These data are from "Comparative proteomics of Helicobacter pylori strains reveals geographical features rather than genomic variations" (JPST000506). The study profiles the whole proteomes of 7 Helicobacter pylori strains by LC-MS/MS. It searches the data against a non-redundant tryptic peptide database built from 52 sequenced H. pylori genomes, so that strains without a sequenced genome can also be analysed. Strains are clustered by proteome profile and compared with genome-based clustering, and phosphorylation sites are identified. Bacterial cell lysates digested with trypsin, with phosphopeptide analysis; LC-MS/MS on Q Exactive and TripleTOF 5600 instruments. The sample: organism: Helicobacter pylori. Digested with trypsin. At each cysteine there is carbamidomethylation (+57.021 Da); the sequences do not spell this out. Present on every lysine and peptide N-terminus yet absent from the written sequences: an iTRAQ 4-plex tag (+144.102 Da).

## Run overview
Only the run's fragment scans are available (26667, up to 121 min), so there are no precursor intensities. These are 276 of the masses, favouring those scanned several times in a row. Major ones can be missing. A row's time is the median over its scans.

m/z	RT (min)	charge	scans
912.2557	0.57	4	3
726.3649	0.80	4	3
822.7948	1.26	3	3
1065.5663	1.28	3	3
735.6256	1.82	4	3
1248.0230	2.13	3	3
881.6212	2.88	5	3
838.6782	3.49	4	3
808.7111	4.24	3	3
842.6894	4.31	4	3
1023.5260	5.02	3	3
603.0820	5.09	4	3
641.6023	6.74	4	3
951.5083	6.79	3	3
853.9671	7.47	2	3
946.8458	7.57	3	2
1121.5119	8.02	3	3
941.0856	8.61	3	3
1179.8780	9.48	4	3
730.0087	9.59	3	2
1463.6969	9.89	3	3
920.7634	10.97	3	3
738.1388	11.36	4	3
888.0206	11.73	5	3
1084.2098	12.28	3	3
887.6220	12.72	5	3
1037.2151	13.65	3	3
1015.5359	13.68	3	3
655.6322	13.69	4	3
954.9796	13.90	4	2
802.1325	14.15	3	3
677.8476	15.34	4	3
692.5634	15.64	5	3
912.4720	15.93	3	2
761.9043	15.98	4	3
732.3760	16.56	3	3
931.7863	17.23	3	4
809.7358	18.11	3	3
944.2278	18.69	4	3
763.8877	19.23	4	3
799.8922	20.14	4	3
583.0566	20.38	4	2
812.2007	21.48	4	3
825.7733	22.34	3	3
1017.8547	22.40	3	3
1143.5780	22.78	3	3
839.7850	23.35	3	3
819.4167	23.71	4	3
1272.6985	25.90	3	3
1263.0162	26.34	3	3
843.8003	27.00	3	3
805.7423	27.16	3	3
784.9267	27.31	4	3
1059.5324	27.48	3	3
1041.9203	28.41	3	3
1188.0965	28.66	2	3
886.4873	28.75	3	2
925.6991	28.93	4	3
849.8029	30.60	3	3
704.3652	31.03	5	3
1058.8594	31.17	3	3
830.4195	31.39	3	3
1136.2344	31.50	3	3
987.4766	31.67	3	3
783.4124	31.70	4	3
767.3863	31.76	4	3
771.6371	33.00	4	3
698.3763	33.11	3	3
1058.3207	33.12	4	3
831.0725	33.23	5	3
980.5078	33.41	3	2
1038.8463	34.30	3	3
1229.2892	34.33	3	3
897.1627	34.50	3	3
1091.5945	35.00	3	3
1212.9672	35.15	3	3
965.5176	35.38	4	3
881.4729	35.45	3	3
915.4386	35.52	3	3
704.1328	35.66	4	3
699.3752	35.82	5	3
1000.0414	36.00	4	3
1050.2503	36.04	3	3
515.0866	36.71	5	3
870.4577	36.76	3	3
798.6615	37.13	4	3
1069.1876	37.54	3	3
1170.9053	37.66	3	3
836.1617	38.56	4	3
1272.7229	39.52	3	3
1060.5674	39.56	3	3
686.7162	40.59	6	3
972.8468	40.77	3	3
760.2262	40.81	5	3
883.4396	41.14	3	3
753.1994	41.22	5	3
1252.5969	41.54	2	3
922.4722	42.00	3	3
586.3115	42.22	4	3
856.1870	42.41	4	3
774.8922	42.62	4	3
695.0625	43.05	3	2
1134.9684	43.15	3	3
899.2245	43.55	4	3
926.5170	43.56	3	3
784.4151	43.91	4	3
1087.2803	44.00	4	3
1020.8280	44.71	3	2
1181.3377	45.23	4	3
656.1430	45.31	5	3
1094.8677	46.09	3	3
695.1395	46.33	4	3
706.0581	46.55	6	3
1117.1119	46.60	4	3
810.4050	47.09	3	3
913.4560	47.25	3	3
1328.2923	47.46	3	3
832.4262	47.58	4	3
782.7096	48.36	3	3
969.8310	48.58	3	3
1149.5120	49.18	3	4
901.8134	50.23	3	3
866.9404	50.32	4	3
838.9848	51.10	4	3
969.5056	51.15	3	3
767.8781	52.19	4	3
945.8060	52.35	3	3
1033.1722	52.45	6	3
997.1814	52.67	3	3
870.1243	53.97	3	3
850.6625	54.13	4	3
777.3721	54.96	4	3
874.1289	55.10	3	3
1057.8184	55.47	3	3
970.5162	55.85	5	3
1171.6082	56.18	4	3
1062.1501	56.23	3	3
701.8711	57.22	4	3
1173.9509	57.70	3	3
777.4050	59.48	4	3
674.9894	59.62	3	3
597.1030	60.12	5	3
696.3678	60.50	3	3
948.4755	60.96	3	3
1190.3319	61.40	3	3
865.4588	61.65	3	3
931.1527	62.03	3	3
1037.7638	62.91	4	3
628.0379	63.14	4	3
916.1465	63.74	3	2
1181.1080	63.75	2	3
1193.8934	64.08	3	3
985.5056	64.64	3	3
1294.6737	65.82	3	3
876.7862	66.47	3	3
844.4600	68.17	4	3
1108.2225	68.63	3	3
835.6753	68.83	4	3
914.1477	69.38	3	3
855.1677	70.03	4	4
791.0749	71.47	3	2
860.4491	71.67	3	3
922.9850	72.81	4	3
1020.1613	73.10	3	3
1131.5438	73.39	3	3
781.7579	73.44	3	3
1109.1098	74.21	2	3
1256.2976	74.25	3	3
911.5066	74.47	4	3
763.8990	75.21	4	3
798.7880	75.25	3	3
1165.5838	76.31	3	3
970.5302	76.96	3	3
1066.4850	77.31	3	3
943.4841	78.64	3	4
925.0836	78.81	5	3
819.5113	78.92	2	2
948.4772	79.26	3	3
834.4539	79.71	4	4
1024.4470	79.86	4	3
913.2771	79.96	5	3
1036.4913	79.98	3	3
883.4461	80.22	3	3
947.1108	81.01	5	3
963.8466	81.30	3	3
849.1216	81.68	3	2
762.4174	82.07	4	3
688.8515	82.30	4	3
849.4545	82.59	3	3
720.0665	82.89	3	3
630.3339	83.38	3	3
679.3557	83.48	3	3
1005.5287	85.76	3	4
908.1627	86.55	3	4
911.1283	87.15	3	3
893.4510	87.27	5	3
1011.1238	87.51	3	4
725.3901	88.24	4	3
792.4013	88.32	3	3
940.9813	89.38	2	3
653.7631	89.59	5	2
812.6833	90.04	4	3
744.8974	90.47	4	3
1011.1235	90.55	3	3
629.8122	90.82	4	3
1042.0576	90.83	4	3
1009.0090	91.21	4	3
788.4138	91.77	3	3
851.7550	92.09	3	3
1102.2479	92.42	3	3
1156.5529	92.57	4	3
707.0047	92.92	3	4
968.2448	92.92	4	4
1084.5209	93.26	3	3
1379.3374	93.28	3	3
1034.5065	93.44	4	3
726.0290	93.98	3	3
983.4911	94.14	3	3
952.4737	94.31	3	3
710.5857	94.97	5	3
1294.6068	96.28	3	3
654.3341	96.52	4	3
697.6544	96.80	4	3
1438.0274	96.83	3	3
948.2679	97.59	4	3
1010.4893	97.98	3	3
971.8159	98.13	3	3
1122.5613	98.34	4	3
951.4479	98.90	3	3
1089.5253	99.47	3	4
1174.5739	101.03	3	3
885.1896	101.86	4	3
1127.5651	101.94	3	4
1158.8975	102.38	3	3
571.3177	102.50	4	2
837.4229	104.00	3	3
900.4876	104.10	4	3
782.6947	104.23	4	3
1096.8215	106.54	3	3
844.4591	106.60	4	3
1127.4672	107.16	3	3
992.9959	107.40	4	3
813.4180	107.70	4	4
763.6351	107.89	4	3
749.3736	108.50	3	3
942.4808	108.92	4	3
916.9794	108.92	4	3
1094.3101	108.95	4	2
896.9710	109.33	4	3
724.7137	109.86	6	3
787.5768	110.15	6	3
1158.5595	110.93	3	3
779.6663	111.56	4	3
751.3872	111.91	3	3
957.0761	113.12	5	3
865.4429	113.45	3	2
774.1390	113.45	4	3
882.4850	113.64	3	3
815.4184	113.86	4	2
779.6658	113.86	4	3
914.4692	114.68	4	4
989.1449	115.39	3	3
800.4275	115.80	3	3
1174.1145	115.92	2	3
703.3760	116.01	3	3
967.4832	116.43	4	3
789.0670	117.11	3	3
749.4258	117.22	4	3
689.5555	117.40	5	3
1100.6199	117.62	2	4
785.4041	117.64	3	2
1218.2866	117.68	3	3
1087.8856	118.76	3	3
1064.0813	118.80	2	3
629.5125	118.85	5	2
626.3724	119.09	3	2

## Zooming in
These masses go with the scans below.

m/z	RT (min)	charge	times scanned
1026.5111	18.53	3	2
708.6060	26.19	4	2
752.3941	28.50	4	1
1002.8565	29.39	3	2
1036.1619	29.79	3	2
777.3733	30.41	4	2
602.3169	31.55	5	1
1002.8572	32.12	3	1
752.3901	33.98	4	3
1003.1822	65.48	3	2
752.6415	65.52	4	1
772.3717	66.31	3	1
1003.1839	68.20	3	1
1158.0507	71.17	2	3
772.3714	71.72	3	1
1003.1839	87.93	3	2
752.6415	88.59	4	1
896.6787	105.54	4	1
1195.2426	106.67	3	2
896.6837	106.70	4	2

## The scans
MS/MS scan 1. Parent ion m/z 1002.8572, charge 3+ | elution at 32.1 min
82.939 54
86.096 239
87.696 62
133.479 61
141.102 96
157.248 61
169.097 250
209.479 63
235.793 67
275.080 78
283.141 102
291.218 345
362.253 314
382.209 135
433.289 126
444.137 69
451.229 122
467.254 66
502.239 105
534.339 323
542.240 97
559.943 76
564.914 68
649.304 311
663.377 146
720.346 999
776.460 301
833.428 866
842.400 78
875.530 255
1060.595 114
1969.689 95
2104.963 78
Annotated peaks: 291.218 [y1 +K], 362.253 [y2 +A], 433.289 [y3 +A], 534.339 [y4 +T], 663.377 [y5 +E], 776.460 [y6 +L], 875.530 [y7 +V], 1060.595 [y9 +NA], 502.239 [b3 +ENN], 649.304 [b4 +F], 720.346 [b5 +A], 833.428 [b6 +L], 141.102 [PA-CO internal], 169.097 [PA internal], 275.080 [NC internal], 382.209 [PAVN internal], 542.240 [PAVNC internal], 86.096 [imm(L/I)]
Call: ENNFALPAVNCVGTDSINAVLETAAK
Confidence: fairly confident

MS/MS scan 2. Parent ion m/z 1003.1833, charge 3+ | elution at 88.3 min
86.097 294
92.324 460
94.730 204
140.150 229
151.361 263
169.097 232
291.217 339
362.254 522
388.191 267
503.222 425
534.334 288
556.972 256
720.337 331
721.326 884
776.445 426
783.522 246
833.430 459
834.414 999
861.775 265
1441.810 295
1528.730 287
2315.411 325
Relative to scan 1, the neutral mass is about 0.98 Da heavier. Shared peaks include that scan's y1, y2 and y4. Moved by the same mass: that scan's b3 to 503.222, b5 to 721.326, b6 to 834.414.
Annotated peaks: 291.217 [y1 +K], 362.254 [y2 +A], 534.334 [y4 +TA], 388.191 [b2 +EN], 503.222 [b3 +N(deam)], 721.326 [b5 +FA], 834.414 [b6 +L], 169.097 [PA internal], 86.097 [imm(L/I)]
Call: ENN(deam)FALPAVNCVGTDSINAVLETAAK
Confidence: leaning
Alternative assignments: EN(deam)NFALPAVNCVGTDSINAVLETAAK (doubtful)

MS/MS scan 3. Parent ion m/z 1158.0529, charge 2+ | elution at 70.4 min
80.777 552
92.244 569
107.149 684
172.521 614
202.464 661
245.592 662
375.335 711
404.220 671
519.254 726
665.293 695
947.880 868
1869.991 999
Annotated peaks: 404.220 [y3 +QTR], 519.254 [y4 +D], 665.293 [b4]
Call: EFEDAFPADFIAEGIDQTR
Confidence: tentative

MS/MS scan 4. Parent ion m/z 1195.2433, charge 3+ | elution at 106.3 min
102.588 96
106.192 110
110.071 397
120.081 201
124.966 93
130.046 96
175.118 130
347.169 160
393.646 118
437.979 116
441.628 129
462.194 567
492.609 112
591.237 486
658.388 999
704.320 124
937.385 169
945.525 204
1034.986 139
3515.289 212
Annotated peaks: 175.118 [y1 +R], 658.388 [y6], 945.525 [y9 +SSI], 347.169 [b2 +SD], 462.194 [b3 +D], 591.237 [b4 +E], 704.320 [b5 +L], 110.071 [imm(H)], 120.081 [imm(F)]
Call: SDDELLDDFFHDQSTATSQAGTLSSIPTALTR
Confidence: tentative

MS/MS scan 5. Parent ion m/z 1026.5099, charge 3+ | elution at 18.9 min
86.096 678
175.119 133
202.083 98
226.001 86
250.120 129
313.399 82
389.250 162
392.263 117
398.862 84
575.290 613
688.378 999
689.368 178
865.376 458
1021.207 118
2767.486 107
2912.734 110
Annotated peaks: 175.119 [y1 +R], 389.250 [y3 +LT], 865.376 [y7], 575.290 [b4], 688.378 [b5 +L], 202.083 [SN internal], 86.096 [imm(L/I)]
Call: TQSNLPTSLEGLSNLADVDLSCNDLTR
Confidence: tentative

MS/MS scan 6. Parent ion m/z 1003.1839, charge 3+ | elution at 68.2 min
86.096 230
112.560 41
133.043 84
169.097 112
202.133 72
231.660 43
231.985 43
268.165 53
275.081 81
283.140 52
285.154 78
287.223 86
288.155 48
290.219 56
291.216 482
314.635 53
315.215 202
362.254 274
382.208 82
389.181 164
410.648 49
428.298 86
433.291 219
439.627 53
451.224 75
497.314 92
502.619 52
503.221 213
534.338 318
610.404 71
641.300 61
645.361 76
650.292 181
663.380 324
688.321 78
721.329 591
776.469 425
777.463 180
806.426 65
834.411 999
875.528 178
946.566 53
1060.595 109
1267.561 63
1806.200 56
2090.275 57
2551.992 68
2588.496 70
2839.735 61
Relative to scan 1, this peptide measures about 0.98 Da heavier. Shared peaks include that scan's y1, y2, y3, y4, y5, y6 and y7. Shifted by that mass: scan 1's b3 to 503.221, b4 to 650.292, b5 to 721.329, b6 to 834.411.
Annotated peaks: 291.216 [y1 +K], 362.254 [y2 +A], 433.291 [y3 +A], 534.338 [y4 +T], 663.380 [y5 +E], 776.469 [y6 +L], 875.528 [y7 +V], 946.566 [y8 +A], 389.181 [b2 +EN(deam)], 503.221 [b3 +N], 650.292 [b4 +F], 721.329 [b5 +A], 834.411 [b6 +L], 645.361 [y5-H2O], 169.097 [PA internal], 268.165 [PAV internal], 275.081 [NC internal], 285.154 [AVN internal], 382.208 [PAVN internal], 86.096 [imm(L/I)], 133.043 [imm(C(cam))]
Call: EN(deam)NFALPAVNCVGTDSINAVLETAAK
Confidence: fairly confident

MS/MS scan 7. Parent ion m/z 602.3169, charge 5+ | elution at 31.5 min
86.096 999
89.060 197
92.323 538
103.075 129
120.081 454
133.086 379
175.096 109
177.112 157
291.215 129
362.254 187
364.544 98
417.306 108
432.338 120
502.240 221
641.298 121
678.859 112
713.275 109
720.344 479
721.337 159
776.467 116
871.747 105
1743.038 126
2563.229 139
Annotated peaks: 291.215 [y1 +K], 362.254 [y2 +A], 776.467 [y6], 502.240 [b3 +ENN], 720.344 [b5 +FA], 86.096 [imm(L/I)], 120.081 [imm(F)]
Call: ENNFALPAVNCVGTDSINAVLETAAK isolated at M+1
Confidence: tentative

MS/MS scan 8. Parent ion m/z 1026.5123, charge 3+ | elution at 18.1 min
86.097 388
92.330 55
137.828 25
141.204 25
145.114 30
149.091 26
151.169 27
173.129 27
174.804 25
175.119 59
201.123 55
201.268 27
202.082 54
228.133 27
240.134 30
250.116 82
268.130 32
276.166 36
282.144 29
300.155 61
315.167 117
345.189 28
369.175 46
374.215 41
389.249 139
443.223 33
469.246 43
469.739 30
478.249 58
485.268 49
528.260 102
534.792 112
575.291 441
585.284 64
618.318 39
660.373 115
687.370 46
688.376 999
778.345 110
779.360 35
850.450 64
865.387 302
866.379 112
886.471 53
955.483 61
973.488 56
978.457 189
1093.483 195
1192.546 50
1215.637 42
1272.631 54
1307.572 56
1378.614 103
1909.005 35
Annotated peaks: 175.119 [y1 +R], 276.166 [y2 +T], 389.249 [y3 +L], 618.318 [y5 +ND], 778.345 [y6 +C], 865.387 [y7 +S], 978.457 [y8 +L], 1093.483 [y9 +D], 1192.546 [y10 +V], 1307.572 [y11 +D], 1378.614 [y12 +A], 374.215 [b2 +TQ], 575.291 [b4 +SN], 688.376 [b5 +L], 886.471 [b7 +PT], 973.488 [b8 +S], 1215.637 [b10 +LE], 1272.631 [b11 +G], 955.483 [b8-H2O], 660.373 [a5], 173.129 [SL-CO internal], 201.123 [SL internal], 202.082 [SN internal], 228.133 [NL internal], 282.144 [LEG-H2O internal], 300.155 [LEG internal], 315.167 [SNL internal], 443.223 [QSNL internal], 585.284 [PTSLEG internal], 86.097 [imm(L/I)]
Call: TQSNLPTSLEGLSNLADVDLSCNDLTR
Confidence: confident

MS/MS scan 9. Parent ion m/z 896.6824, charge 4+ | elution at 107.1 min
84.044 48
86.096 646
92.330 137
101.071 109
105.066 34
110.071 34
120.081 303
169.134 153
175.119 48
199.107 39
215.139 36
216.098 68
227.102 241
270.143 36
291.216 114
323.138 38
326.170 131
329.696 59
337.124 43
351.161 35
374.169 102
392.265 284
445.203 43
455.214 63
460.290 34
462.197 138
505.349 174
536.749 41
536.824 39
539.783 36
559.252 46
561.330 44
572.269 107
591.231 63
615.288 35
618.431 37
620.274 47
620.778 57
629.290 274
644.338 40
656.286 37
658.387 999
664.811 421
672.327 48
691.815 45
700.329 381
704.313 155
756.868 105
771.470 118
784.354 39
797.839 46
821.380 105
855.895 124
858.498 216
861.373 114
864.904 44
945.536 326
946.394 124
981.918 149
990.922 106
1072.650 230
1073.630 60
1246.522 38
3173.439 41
Annotated peaks: 175.119 [y1 +R], 460.290 [y4 +ALT], 561.330 [y5 +T], 658.387 [y6 +P], 329.696 [y6++], 771.470 [y7 +I], 858.498 [y8 +S], 945.536 [y9 +S], 462.197 [b3 +SDD], 591.231 [b4 +E], 704.313 [b5 +L], 861.373 [b13++], 990.922 [b16++ +STA], 946.394 [b15-H2O++], 981.918 [b16-H2O++], 199.107 [PT internal], 215.139 [TL internal], 216.098 [QS internal], 270.143 [PTA internal], 84.044 [imm(E-H2O)], 86.096 [imm(L/I)], 101.071 [imm(Q)], 110.071 [imm(H)], 120.081 [imm(F)]
Call: SDDELLDDFFHDQSTATSQAGTLSSIPTALTR
Confidence: fairly confident

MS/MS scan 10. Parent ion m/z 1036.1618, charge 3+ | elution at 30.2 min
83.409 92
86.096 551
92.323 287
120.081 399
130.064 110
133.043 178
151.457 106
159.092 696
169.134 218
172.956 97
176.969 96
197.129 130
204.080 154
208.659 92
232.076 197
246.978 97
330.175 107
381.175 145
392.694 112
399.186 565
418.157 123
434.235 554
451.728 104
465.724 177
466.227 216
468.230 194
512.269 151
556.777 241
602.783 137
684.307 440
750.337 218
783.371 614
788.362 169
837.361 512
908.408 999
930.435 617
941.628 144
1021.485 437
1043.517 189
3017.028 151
Annotated peaks: 434.235 [y4], 750.337 [y8], 837.361 [y9 +S], 908.408 [y10 +A], 1021.485 [y11 +L], 468.230 [b3 +GHE], 684.307 [b5 +SE], 783.371 [b6 +V], 930.435 [b7 +F], 465.724 [b7++], 1043.517 [b8 +I], 330.175 [y3-NH3], 169.134 [PV-CO internal], 197.129 [PV internal], 204.080 [CA-CO internal], 232.076 [CA internal], 399.186 [PVSD internal], 512.269 [PVSDL internal], 86.096 [imm(L/I)], 120.081 [imm(F)], 133.043 [imm(C(cam))], 159.092 [imm(W)]
Call: GHESEVFICAWNPVSDLLASGSGDSTAR
Confidence: fairly confident

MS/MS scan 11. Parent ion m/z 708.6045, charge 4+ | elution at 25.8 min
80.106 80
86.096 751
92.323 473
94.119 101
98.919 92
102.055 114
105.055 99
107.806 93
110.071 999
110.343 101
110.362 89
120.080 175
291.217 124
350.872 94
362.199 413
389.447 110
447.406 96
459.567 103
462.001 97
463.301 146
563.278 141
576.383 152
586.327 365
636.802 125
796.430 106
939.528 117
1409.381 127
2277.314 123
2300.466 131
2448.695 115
Annotated peaks: 291.217 [y1 +K], 463.301 [y3 +AT], 576.383 [y4 +L], 586.327 [b5], 362.199 [b6++ +H], 563.278 [b9++ +LCE], 636.802 [b10++ +F], 86.096 [imm(L/I)], 102.055 [imm(E)], 110.071 [imm(H)], 120.080 [imm(F)]
Call: EAGLAHLCEFIEDCEHTVLATK
Confidence: fairly confident

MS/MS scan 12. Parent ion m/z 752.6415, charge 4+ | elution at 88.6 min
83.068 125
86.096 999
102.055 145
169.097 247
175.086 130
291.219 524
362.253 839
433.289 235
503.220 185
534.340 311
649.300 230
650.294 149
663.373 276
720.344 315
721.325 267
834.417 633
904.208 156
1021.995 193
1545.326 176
Annotated peaks: 291.219 [y1 +K], 362.253 [y2 +A], 433.289 [y3 +A], 534.340 [y4 +T], 663.373 [y5 +E], 503.220 [b3 +EN(deam)N], 650.294 [b4 +F], 721.325 [b5 +A], 834.417 [b6 +L], 169.097 [PA internal], 86.096 [imm(L/I)], 102.055 [imm(E)]
Call: EN(deam)NFALPAVNCVGTDSINAVLETAAK
Confidence: tentative
Alternative assignments: ENN(deam)FALPAVNCVGTDSINAVLETAAK (tentative)

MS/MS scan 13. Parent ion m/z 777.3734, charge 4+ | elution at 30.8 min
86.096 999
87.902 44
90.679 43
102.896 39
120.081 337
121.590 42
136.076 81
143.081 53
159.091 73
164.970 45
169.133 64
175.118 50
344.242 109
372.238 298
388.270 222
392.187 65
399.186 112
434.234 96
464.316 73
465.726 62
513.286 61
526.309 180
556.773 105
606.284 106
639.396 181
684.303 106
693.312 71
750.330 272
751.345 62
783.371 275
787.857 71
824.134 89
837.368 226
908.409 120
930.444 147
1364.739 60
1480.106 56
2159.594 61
Same neutral mass as scan 10, at another charge. The peaks in common include scan 10's b5, b6, b7, b7++, y4, y8, y9 and y10.
Annotated peaks: 175.118 [y1 +R], 434.234 [y4 +STA], 606.284 [y6 +GD], 693.312 [y7 +S], 750.330 [y8 +G], 837.368 [y9 +S], 908.409 [y10 +A], 684.303 [b5], 783.371 [b6 +V], 392.187 [b6++], 930.444 [b7 +F], 465.726 [b7++], 787.857 [b12++], 399.186 [PVSD internal], 86.096 [imm(L/I)], 120.081 [imm(F)], 159.091 [imm(W)]
Call: GHESEVFICAWNPVSDLLASGSGDSTAR
Confidence: fairly confident

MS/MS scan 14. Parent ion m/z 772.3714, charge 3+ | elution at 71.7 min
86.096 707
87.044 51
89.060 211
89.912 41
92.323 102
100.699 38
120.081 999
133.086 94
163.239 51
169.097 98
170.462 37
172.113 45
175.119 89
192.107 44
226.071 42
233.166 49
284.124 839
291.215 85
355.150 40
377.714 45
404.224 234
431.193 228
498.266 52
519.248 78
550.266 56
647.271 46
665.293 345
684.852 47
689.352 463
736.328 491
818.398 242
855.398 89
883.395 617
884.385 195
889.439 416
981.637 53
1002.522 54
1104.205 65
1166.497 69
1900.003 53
Annotated peaks: 175.119 [y1 +R], 404.224 [y3 +QT], 519.248 [y4 +D], 689.352 [y6 +GI], 818.398 [y7 +E], 889.439 [y8 +A], 1002.522 [y9 +I], 550.266 [b3 +EFE], 665.293 [b4 +D], 736.328 [b5 +A], 883.395 [b6 +F], 1166.497 [b9 +PAD], 647.271 [b4-H2O], 855.398 [a6], 169.097 [PA internal], 284.124 [PAD internal], 431.193 [DAFP internal], 86.096 [imm(L/I)], 120.081 [imm(F)]
Call: EFEDAFPADFIAEGIDQTR
Confidence: confident

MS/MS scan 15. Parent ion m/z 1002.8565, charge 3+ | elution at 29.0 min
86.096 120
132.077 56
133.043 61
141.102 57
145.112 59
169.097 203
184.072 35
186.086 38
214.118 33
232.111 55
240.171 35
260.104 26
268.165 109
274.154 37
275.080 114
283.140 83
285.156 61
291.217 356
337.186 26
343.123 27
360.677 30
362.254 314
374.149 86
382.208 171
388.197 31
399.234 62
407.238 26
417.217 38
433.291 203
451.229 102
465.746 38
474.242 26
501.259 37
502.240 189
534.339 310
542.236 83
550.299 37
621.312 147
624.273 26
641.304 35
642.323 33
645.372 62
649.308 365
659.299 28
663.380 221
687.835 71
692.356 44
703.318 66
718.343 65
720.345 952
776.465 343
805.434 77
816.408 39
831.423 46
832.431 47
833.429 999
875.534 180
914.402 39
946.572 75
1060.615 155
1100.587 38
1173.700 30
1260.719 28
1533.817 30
Same precursor as scan 1, but 3 min earlier. Shared peaks include that scan's y1, y2, y3, y4, y5, y6, y7 and y9.
Annotated peaks: 291.217 [y1 +K], 362.254 [y2 +A], 433.291 [y3 +A], 534.339 [y4 +T], 663.380 [y5 +E], 776.465 [y6 +L], 875.534 [y7 +V], 946.572 [y8 +A], 1060.615 [y9 +N], 1173.700 [y10 +I], 1533.817 [y14], 274.154 [b1 +E], 388.197 [b2 +N], 502.240 [b3 +N], 649.308 [b4 +F], 720.345 [b5 +A], 833.429 [b6 +L], 1100.587 [b9 +PAV], 645.372 [y5-H2O], 703.318 [b5-NH3], 816.408 [b6-NH3], 474.242 [a3], 621.312 [a4], 805.434 [a6], 141.102 [PA-CO internal], 169.097 [PA internal], 186.086 [NA internal], 214.118 [VN internal], 268.165 [PAV internal], 275.080 [NC internal], 285.156 [AVN internal], 374.149 [VNC internal], 382.208 [PAVN internal], 86.096 [imm(L/I)], 133.043 [imm(C(cam))]
Call: ENNFALPAVNCVGTDSINAVLETAAK
Confidence: confident

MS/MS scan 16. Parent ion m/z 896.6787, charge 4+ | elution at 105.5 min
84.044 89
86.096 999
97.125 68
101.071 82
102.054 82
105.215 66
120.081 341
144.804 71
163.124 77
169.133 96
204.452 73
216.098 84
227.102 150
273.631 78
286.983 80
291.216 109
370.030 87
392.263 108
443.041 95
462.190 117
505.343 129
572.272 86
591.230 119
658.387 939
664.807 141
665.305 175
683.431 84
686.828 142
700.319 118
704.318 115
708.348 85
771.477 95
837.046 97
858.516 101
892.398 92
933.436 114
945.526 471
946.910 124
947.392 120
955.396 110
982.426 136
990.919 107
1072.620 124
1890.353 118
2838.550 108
Same precursor as scan 9, but 2 min earlier. The peaks in common include that scan's b3, b4, b5, b16++, y6, y7, y8 and y9.
Annotated peaks: 658.387 [y6], 771.477 [y7 +I], 858.516 [y8 +S], 945.526 [y9 +S], 462.190 [b3 +SDD], 591.230 [b4 +E], 704.318 [b5 +L], 955.396 [b15++], 990.919 [b16++ +A], 946.910 [b15-NH3++], 982.426 [b16-NH3++], 84.044 [imm(E-H2O)], 86.096 [imm(L/I)], 101.071 [imm(Q)], 102.054 [imm(E)], 120.081 [imm(F)]
Call: SDDELLDDFFHDQSTATSQAGTLSSIPTALTR
Confidence: fairly confident

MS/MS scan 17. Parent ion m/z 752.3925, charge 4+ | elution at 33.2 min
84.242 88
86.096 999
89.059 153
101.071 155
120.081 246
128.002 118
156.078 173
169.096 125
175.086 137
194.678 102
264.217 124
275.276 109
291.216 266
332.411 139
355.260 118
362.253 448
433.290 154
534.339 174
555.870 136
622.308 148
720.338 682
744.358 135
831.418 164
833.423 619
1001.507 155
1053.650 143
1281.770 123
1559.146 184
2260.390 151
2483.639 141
Same neutral mass as scan 15, at another charge, but 4 min later. Shared peaks include scan 15's b5, b6, y1, y2, y3 and y4.
Annotated peaks: 291.216 [y1 +K], 362.253 [y2 +A], 433.290 [y3 +A], 534.339 [y4 +T], 720.338 [b5], 833.423 [b6 +L], 1001.507 [b8 +PA], 169.096 [PA internal], 86.096 [imm(L/I)], 120.081 [imm(F)]
Call: ENNFALPAVNCVGTDSINAVLETAAK
Confidence: fairly confident

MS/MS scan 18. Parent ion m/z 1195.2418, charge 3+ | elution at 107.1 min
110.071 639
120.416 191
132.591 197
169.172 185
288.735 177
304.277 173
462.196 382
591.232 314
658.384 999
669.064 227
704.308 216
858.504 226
Same neutral mass as scan 9, in a different charge state and at about the same time. Recurring here: scan 9's b3, b4, y6 and y8.
Annotated peaks: 658.384 [y6], 858.504 [y8 +SI], 462.196 [b3 +SDD], 591.232 [b4 +E], 110.071 [imm(H)]
Call: SDDELLDDFFHDQSTATSQAGTLSSIPTALTR
Confidence: tentative

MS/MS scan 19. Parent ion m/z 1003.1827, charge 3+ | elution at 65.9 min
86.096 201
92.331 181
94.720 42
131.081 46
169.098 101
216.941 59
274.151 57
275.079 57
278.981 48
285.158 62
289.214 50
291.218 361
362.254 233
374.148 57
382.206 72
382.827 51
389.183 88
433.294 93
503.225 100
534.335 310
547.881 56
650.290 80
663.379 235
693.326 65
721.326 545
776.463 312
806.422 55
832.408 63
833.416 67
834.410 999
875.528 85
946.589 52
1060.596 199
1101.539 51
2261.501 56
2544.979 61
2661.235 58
The same precursor as scan 6, but 2 min earlier. Shared peaks include scan 6's b6, y1, y2, y3, y4, y5, y6 and y7.
Annotated peaks: 291.218 [y1 +K], 362.254 [y2 +A], 433.294 [y3 +A], 534.335 [y4 +T], 663.379 [y5 +E], 776.463 [y6 +L], 875.528 [y7 +V], 1060.596 [y9 +NA], 274.151 [b1 +E], 389.183 [b2 +N(deam)], 503.225 [b3 +N], 650.290 [b4 +F], 721.326 [b5 +A], 834.410 [b6 +L], 806.422 [a6], 169.098 [PA internal], 275.079 [NC internal], 285.158 [AVN internal], 374.148 [VNC internal], 382.206 [PAVN internal], 86.096 [imm(L/I)]
Call: EN(deam)NFALPAVNCVGTDSINAVLETAAK
Confidence: fairly confident
Alternative assignments: ENN(deam)FALPAVNCVGTDSINAVLETAAK (doubtful)

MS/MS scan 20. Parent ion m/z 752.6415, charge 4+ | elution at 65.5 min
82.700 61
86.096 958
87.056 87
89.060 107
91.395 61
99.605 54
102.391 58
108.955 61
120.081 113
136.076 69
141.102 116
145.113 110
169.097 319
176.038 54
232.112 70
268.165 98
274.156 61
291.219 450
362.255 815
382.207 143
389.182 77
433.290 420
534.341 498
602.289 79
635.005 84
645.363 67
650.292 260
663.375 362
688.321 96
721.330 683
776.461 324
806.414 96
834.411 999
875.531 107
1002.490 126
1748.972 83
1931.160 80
Same neutral mass as scan 6, in a different charge state, but 3 min earlier. Shared peaks include scan 6's b6, y1, y2, y3, y4, y5, y6 and y7.
Annotated peaks: 291.219 [y1 +K], 362.255 [y2 +A], 433.290 [y3 +A], 534.341 [y4 +T], 663.375 [y5 +E], 776.461 [y6 +L], 875.531 [y7 +V], 274.156 [b1 +E], 389.182 [b2 +N(deam)], 650.292 [b4 +NF], 721.330 [b5 +A], 834.411 [b6 +L], 1002.490 [b8 +PA], 645.363 [y5-H2O], 806.414 [a6], 141.102 [PA-CO internal], 169.097 [PA internal], 268.165 [PAV internal], 382.207 [PAVN internal], 86.096 [imm(L/I)], 87.056 [imm(N)], 120.081 [imm(F)]
Call: EN(deam)NFALPAVNCVGTDSINAVLETAAK
Confidence: leaning
Alternative assignments: ENN(deam)FALPAVNCVGTDSINAVLETAAK (doubtful)

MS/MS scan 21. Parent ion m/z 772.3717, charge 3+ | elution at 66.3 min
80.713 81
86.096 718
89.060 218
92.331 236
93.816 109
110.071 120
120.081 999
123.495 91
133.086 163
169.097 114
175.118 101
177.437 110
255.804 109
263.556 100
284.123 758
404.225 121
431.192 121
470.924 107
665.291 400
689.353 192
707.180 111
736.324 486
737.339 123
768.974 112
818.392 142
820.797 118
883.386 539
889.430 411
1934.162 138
The same precursor as scan 14, but 5 min earlier. The peaks in common include that scan's b4, b5, b6, y1, y3, y6, y7 and y8.
Annotated peaks: 175.118 [y1 +R], 404.225 [y3 +QT], 689.353 [y6 +GID], 818.392 [y7 +E], 889.430 [y8 +A], 665.291 [b4], 736.324 [b5 +A], 883.386 [b6 +F], 169.097 [PA internal], 284.123 [PAD internal], 431.192 [DAFP internal], 86.096 [imm(L/I)], 120.081 [imm(F)]
Call: EFEDAFPADFIAEGIDQTR
Confidence: fairly confident

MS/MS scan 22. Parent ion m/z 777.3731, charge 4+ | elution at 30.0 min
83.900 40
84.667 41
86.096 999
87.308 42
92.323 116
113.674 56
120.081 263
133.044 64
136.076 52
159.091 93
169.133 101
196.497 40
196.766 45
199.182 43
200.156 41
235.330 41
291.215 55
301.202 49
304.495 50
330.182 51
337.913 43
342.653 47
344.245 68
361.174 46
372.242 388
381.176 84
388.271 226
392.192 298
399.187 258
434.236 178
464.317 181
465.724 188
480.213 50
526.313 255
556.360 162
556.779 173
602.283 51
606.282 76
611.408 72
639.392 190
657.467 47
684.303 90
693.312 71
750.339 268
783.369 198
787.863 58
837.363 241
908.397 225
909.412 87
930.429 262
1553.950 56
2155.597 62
Same neutral mass as scan 10, in a different charge state and at about the same time. The peaks in common include scan 10's b5, b6, b7, b7++, y4, y8, y9 and y10.
Annotated peaks: 434.236 [y4], 606.282 [y6 +GD], 693.312 [y7 +S], 750.339 [y8 +G], 837.363 [y9 +S], 908.397 [y10 +A], 684.303 [b5], 342.653 [b5++], 783.369 [b6 +V], 392.192 [b6++], 930.429 [b7 +F], 465.724 [b7++], 602.283 [b9++ +IC], 787.863 [b12++ +AWN], 330.182 [y3-NH3], 399.187 [PVSD internal], 86.096 [imm(L/I)], 120.081 [imm(F)], 133.044 [imm(C(cam))], 159.091 [imm(W)]
Call: GHESEVFICAWNPVSDLLASGSGDSTAR
Confidence: fairly confident

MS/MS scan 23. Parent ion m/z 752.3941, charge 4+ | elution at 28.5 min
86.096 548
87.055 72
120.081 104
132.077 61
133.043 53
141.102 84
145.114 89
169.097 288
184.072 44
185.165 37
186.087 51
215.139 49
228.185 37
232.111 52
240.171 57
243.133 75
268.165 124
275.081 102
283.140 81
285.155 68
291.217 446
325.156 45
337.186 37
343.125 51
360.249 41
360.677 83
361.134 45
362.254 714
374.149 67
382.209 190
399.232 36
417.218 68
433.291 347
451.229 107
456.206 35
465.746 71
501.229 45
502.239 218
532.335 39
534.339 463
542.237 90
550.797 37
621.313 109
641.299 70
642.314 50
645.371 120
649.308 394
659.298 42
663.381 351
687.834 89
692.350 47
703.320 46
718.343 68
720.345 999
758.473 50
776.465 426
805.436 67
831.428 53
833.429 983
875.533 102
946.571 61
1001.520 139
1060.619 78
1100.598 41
The same neutral mass as scan 15, at another charge. Shared peaks include scan 15's y2, y3, y4, y5, y6, y7, y8 and y9.
Annotated peaks: 291.217 [y1 +K], 362.254 [y2 +A], 433.291 [y3 +A], 534.339 [y4 +T], 663.381 [y5 +E], 776.465 [y6 +L], 875.533 [y7 +V], 946.571 [y8 +A], 1060.619 [y9 +N], 502.239 [b3 +ENN], 649.308 [b4 +F], 720.345 [b5 +A], 833.429 [b6 +L], 1001.520 [b8 +PA], 1100.598 [b9 +V], 645.371 [y5-H2O], 703.320 [b5-NH3], 621.313 [a4], 692.350 [a5], 805.436 [a6], 141.102 [PA-CO internal], 169.097 [PA internal], 186.087 [NA internal], 215.139 [LE-CO internal], 243.133 [LE internal], 268.165 [PAV internal], 275.081 [NC internal], 285.155 [AVN internal], 361.134 [GTDS internal], 374.149 [VNC internal], 382.209 [PAVN internal], 542.237 [PAVNC internal], 86.096 [imm(L/I)], 87.055 [imm(N)], 120.081 [imm(F)], 133.043 [imm(C(cam))]
Call: ENNFALPAVNCVGTDSINAVLETAAK
Confidence: confident

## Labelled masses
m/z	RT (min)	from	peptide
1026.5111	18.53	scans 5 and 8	TQSNLPTSLEGLSNLADVDLSCNDLTR
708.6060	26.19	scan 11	EAGLAHLCEFIEDCEHTVLATK
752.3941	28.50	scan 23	ENNFALPAVNCVGTDSINAVLETAAK
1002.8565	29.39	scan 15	ENNFALPAVNCVGTDSINAVLETAAK
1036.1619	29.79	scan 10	GHESEVFICAWNPVSDLLASGSGDSTAR
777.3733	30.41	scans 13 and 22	GHESEVFICAWNPVSDLLASGSGDSTAR
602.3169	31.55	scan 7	ENNFALPAVNCVGTDSINAVLETAAK isolated at M+1 (uncertain)
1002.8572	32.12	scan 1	ENNFALPAVNCVGTDSINAVLETAAK
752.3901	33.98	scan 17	ENNFALPAVNCVGTDSINAVLETAAK
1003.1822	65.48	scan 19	EN(deam)NFALPAVNCVGTDSINAVLETAAK (site uncertain)
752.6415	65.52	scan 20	EN(deam)NFALPAVNCVGTDSINAVLETAAK (site uncertain)
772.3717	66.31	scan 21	EFEDAFPADFIAEGIDQTR
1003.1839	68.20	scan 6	EN(deam)NFALPAVNCVGTDSINAVLETAAK
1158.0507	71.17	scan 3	EFEDAFPADFIAEGIDQTR (uncertain)
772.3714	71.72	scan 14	EFEDAFPADFIAEGIDQTR
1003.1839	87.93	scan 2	ENN(deam)FALPAVNCVGTDSINAVLETAAK (site uncertain)
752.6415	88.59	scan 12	EN(deam)NFALPAVNCVGTDSINAVLETAAK (site uncertain)
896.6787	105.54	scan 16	SDDELLDDFFHDQSTATSQAGTLSSIPTALTR
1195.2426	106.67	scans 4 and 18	SDDELLDDFFHDQSTATSQAGTLSSIPTALTR (uncertain)
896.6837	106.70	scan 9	SDDELLDDFFHDQSTATSQAGTLSSIPTALTR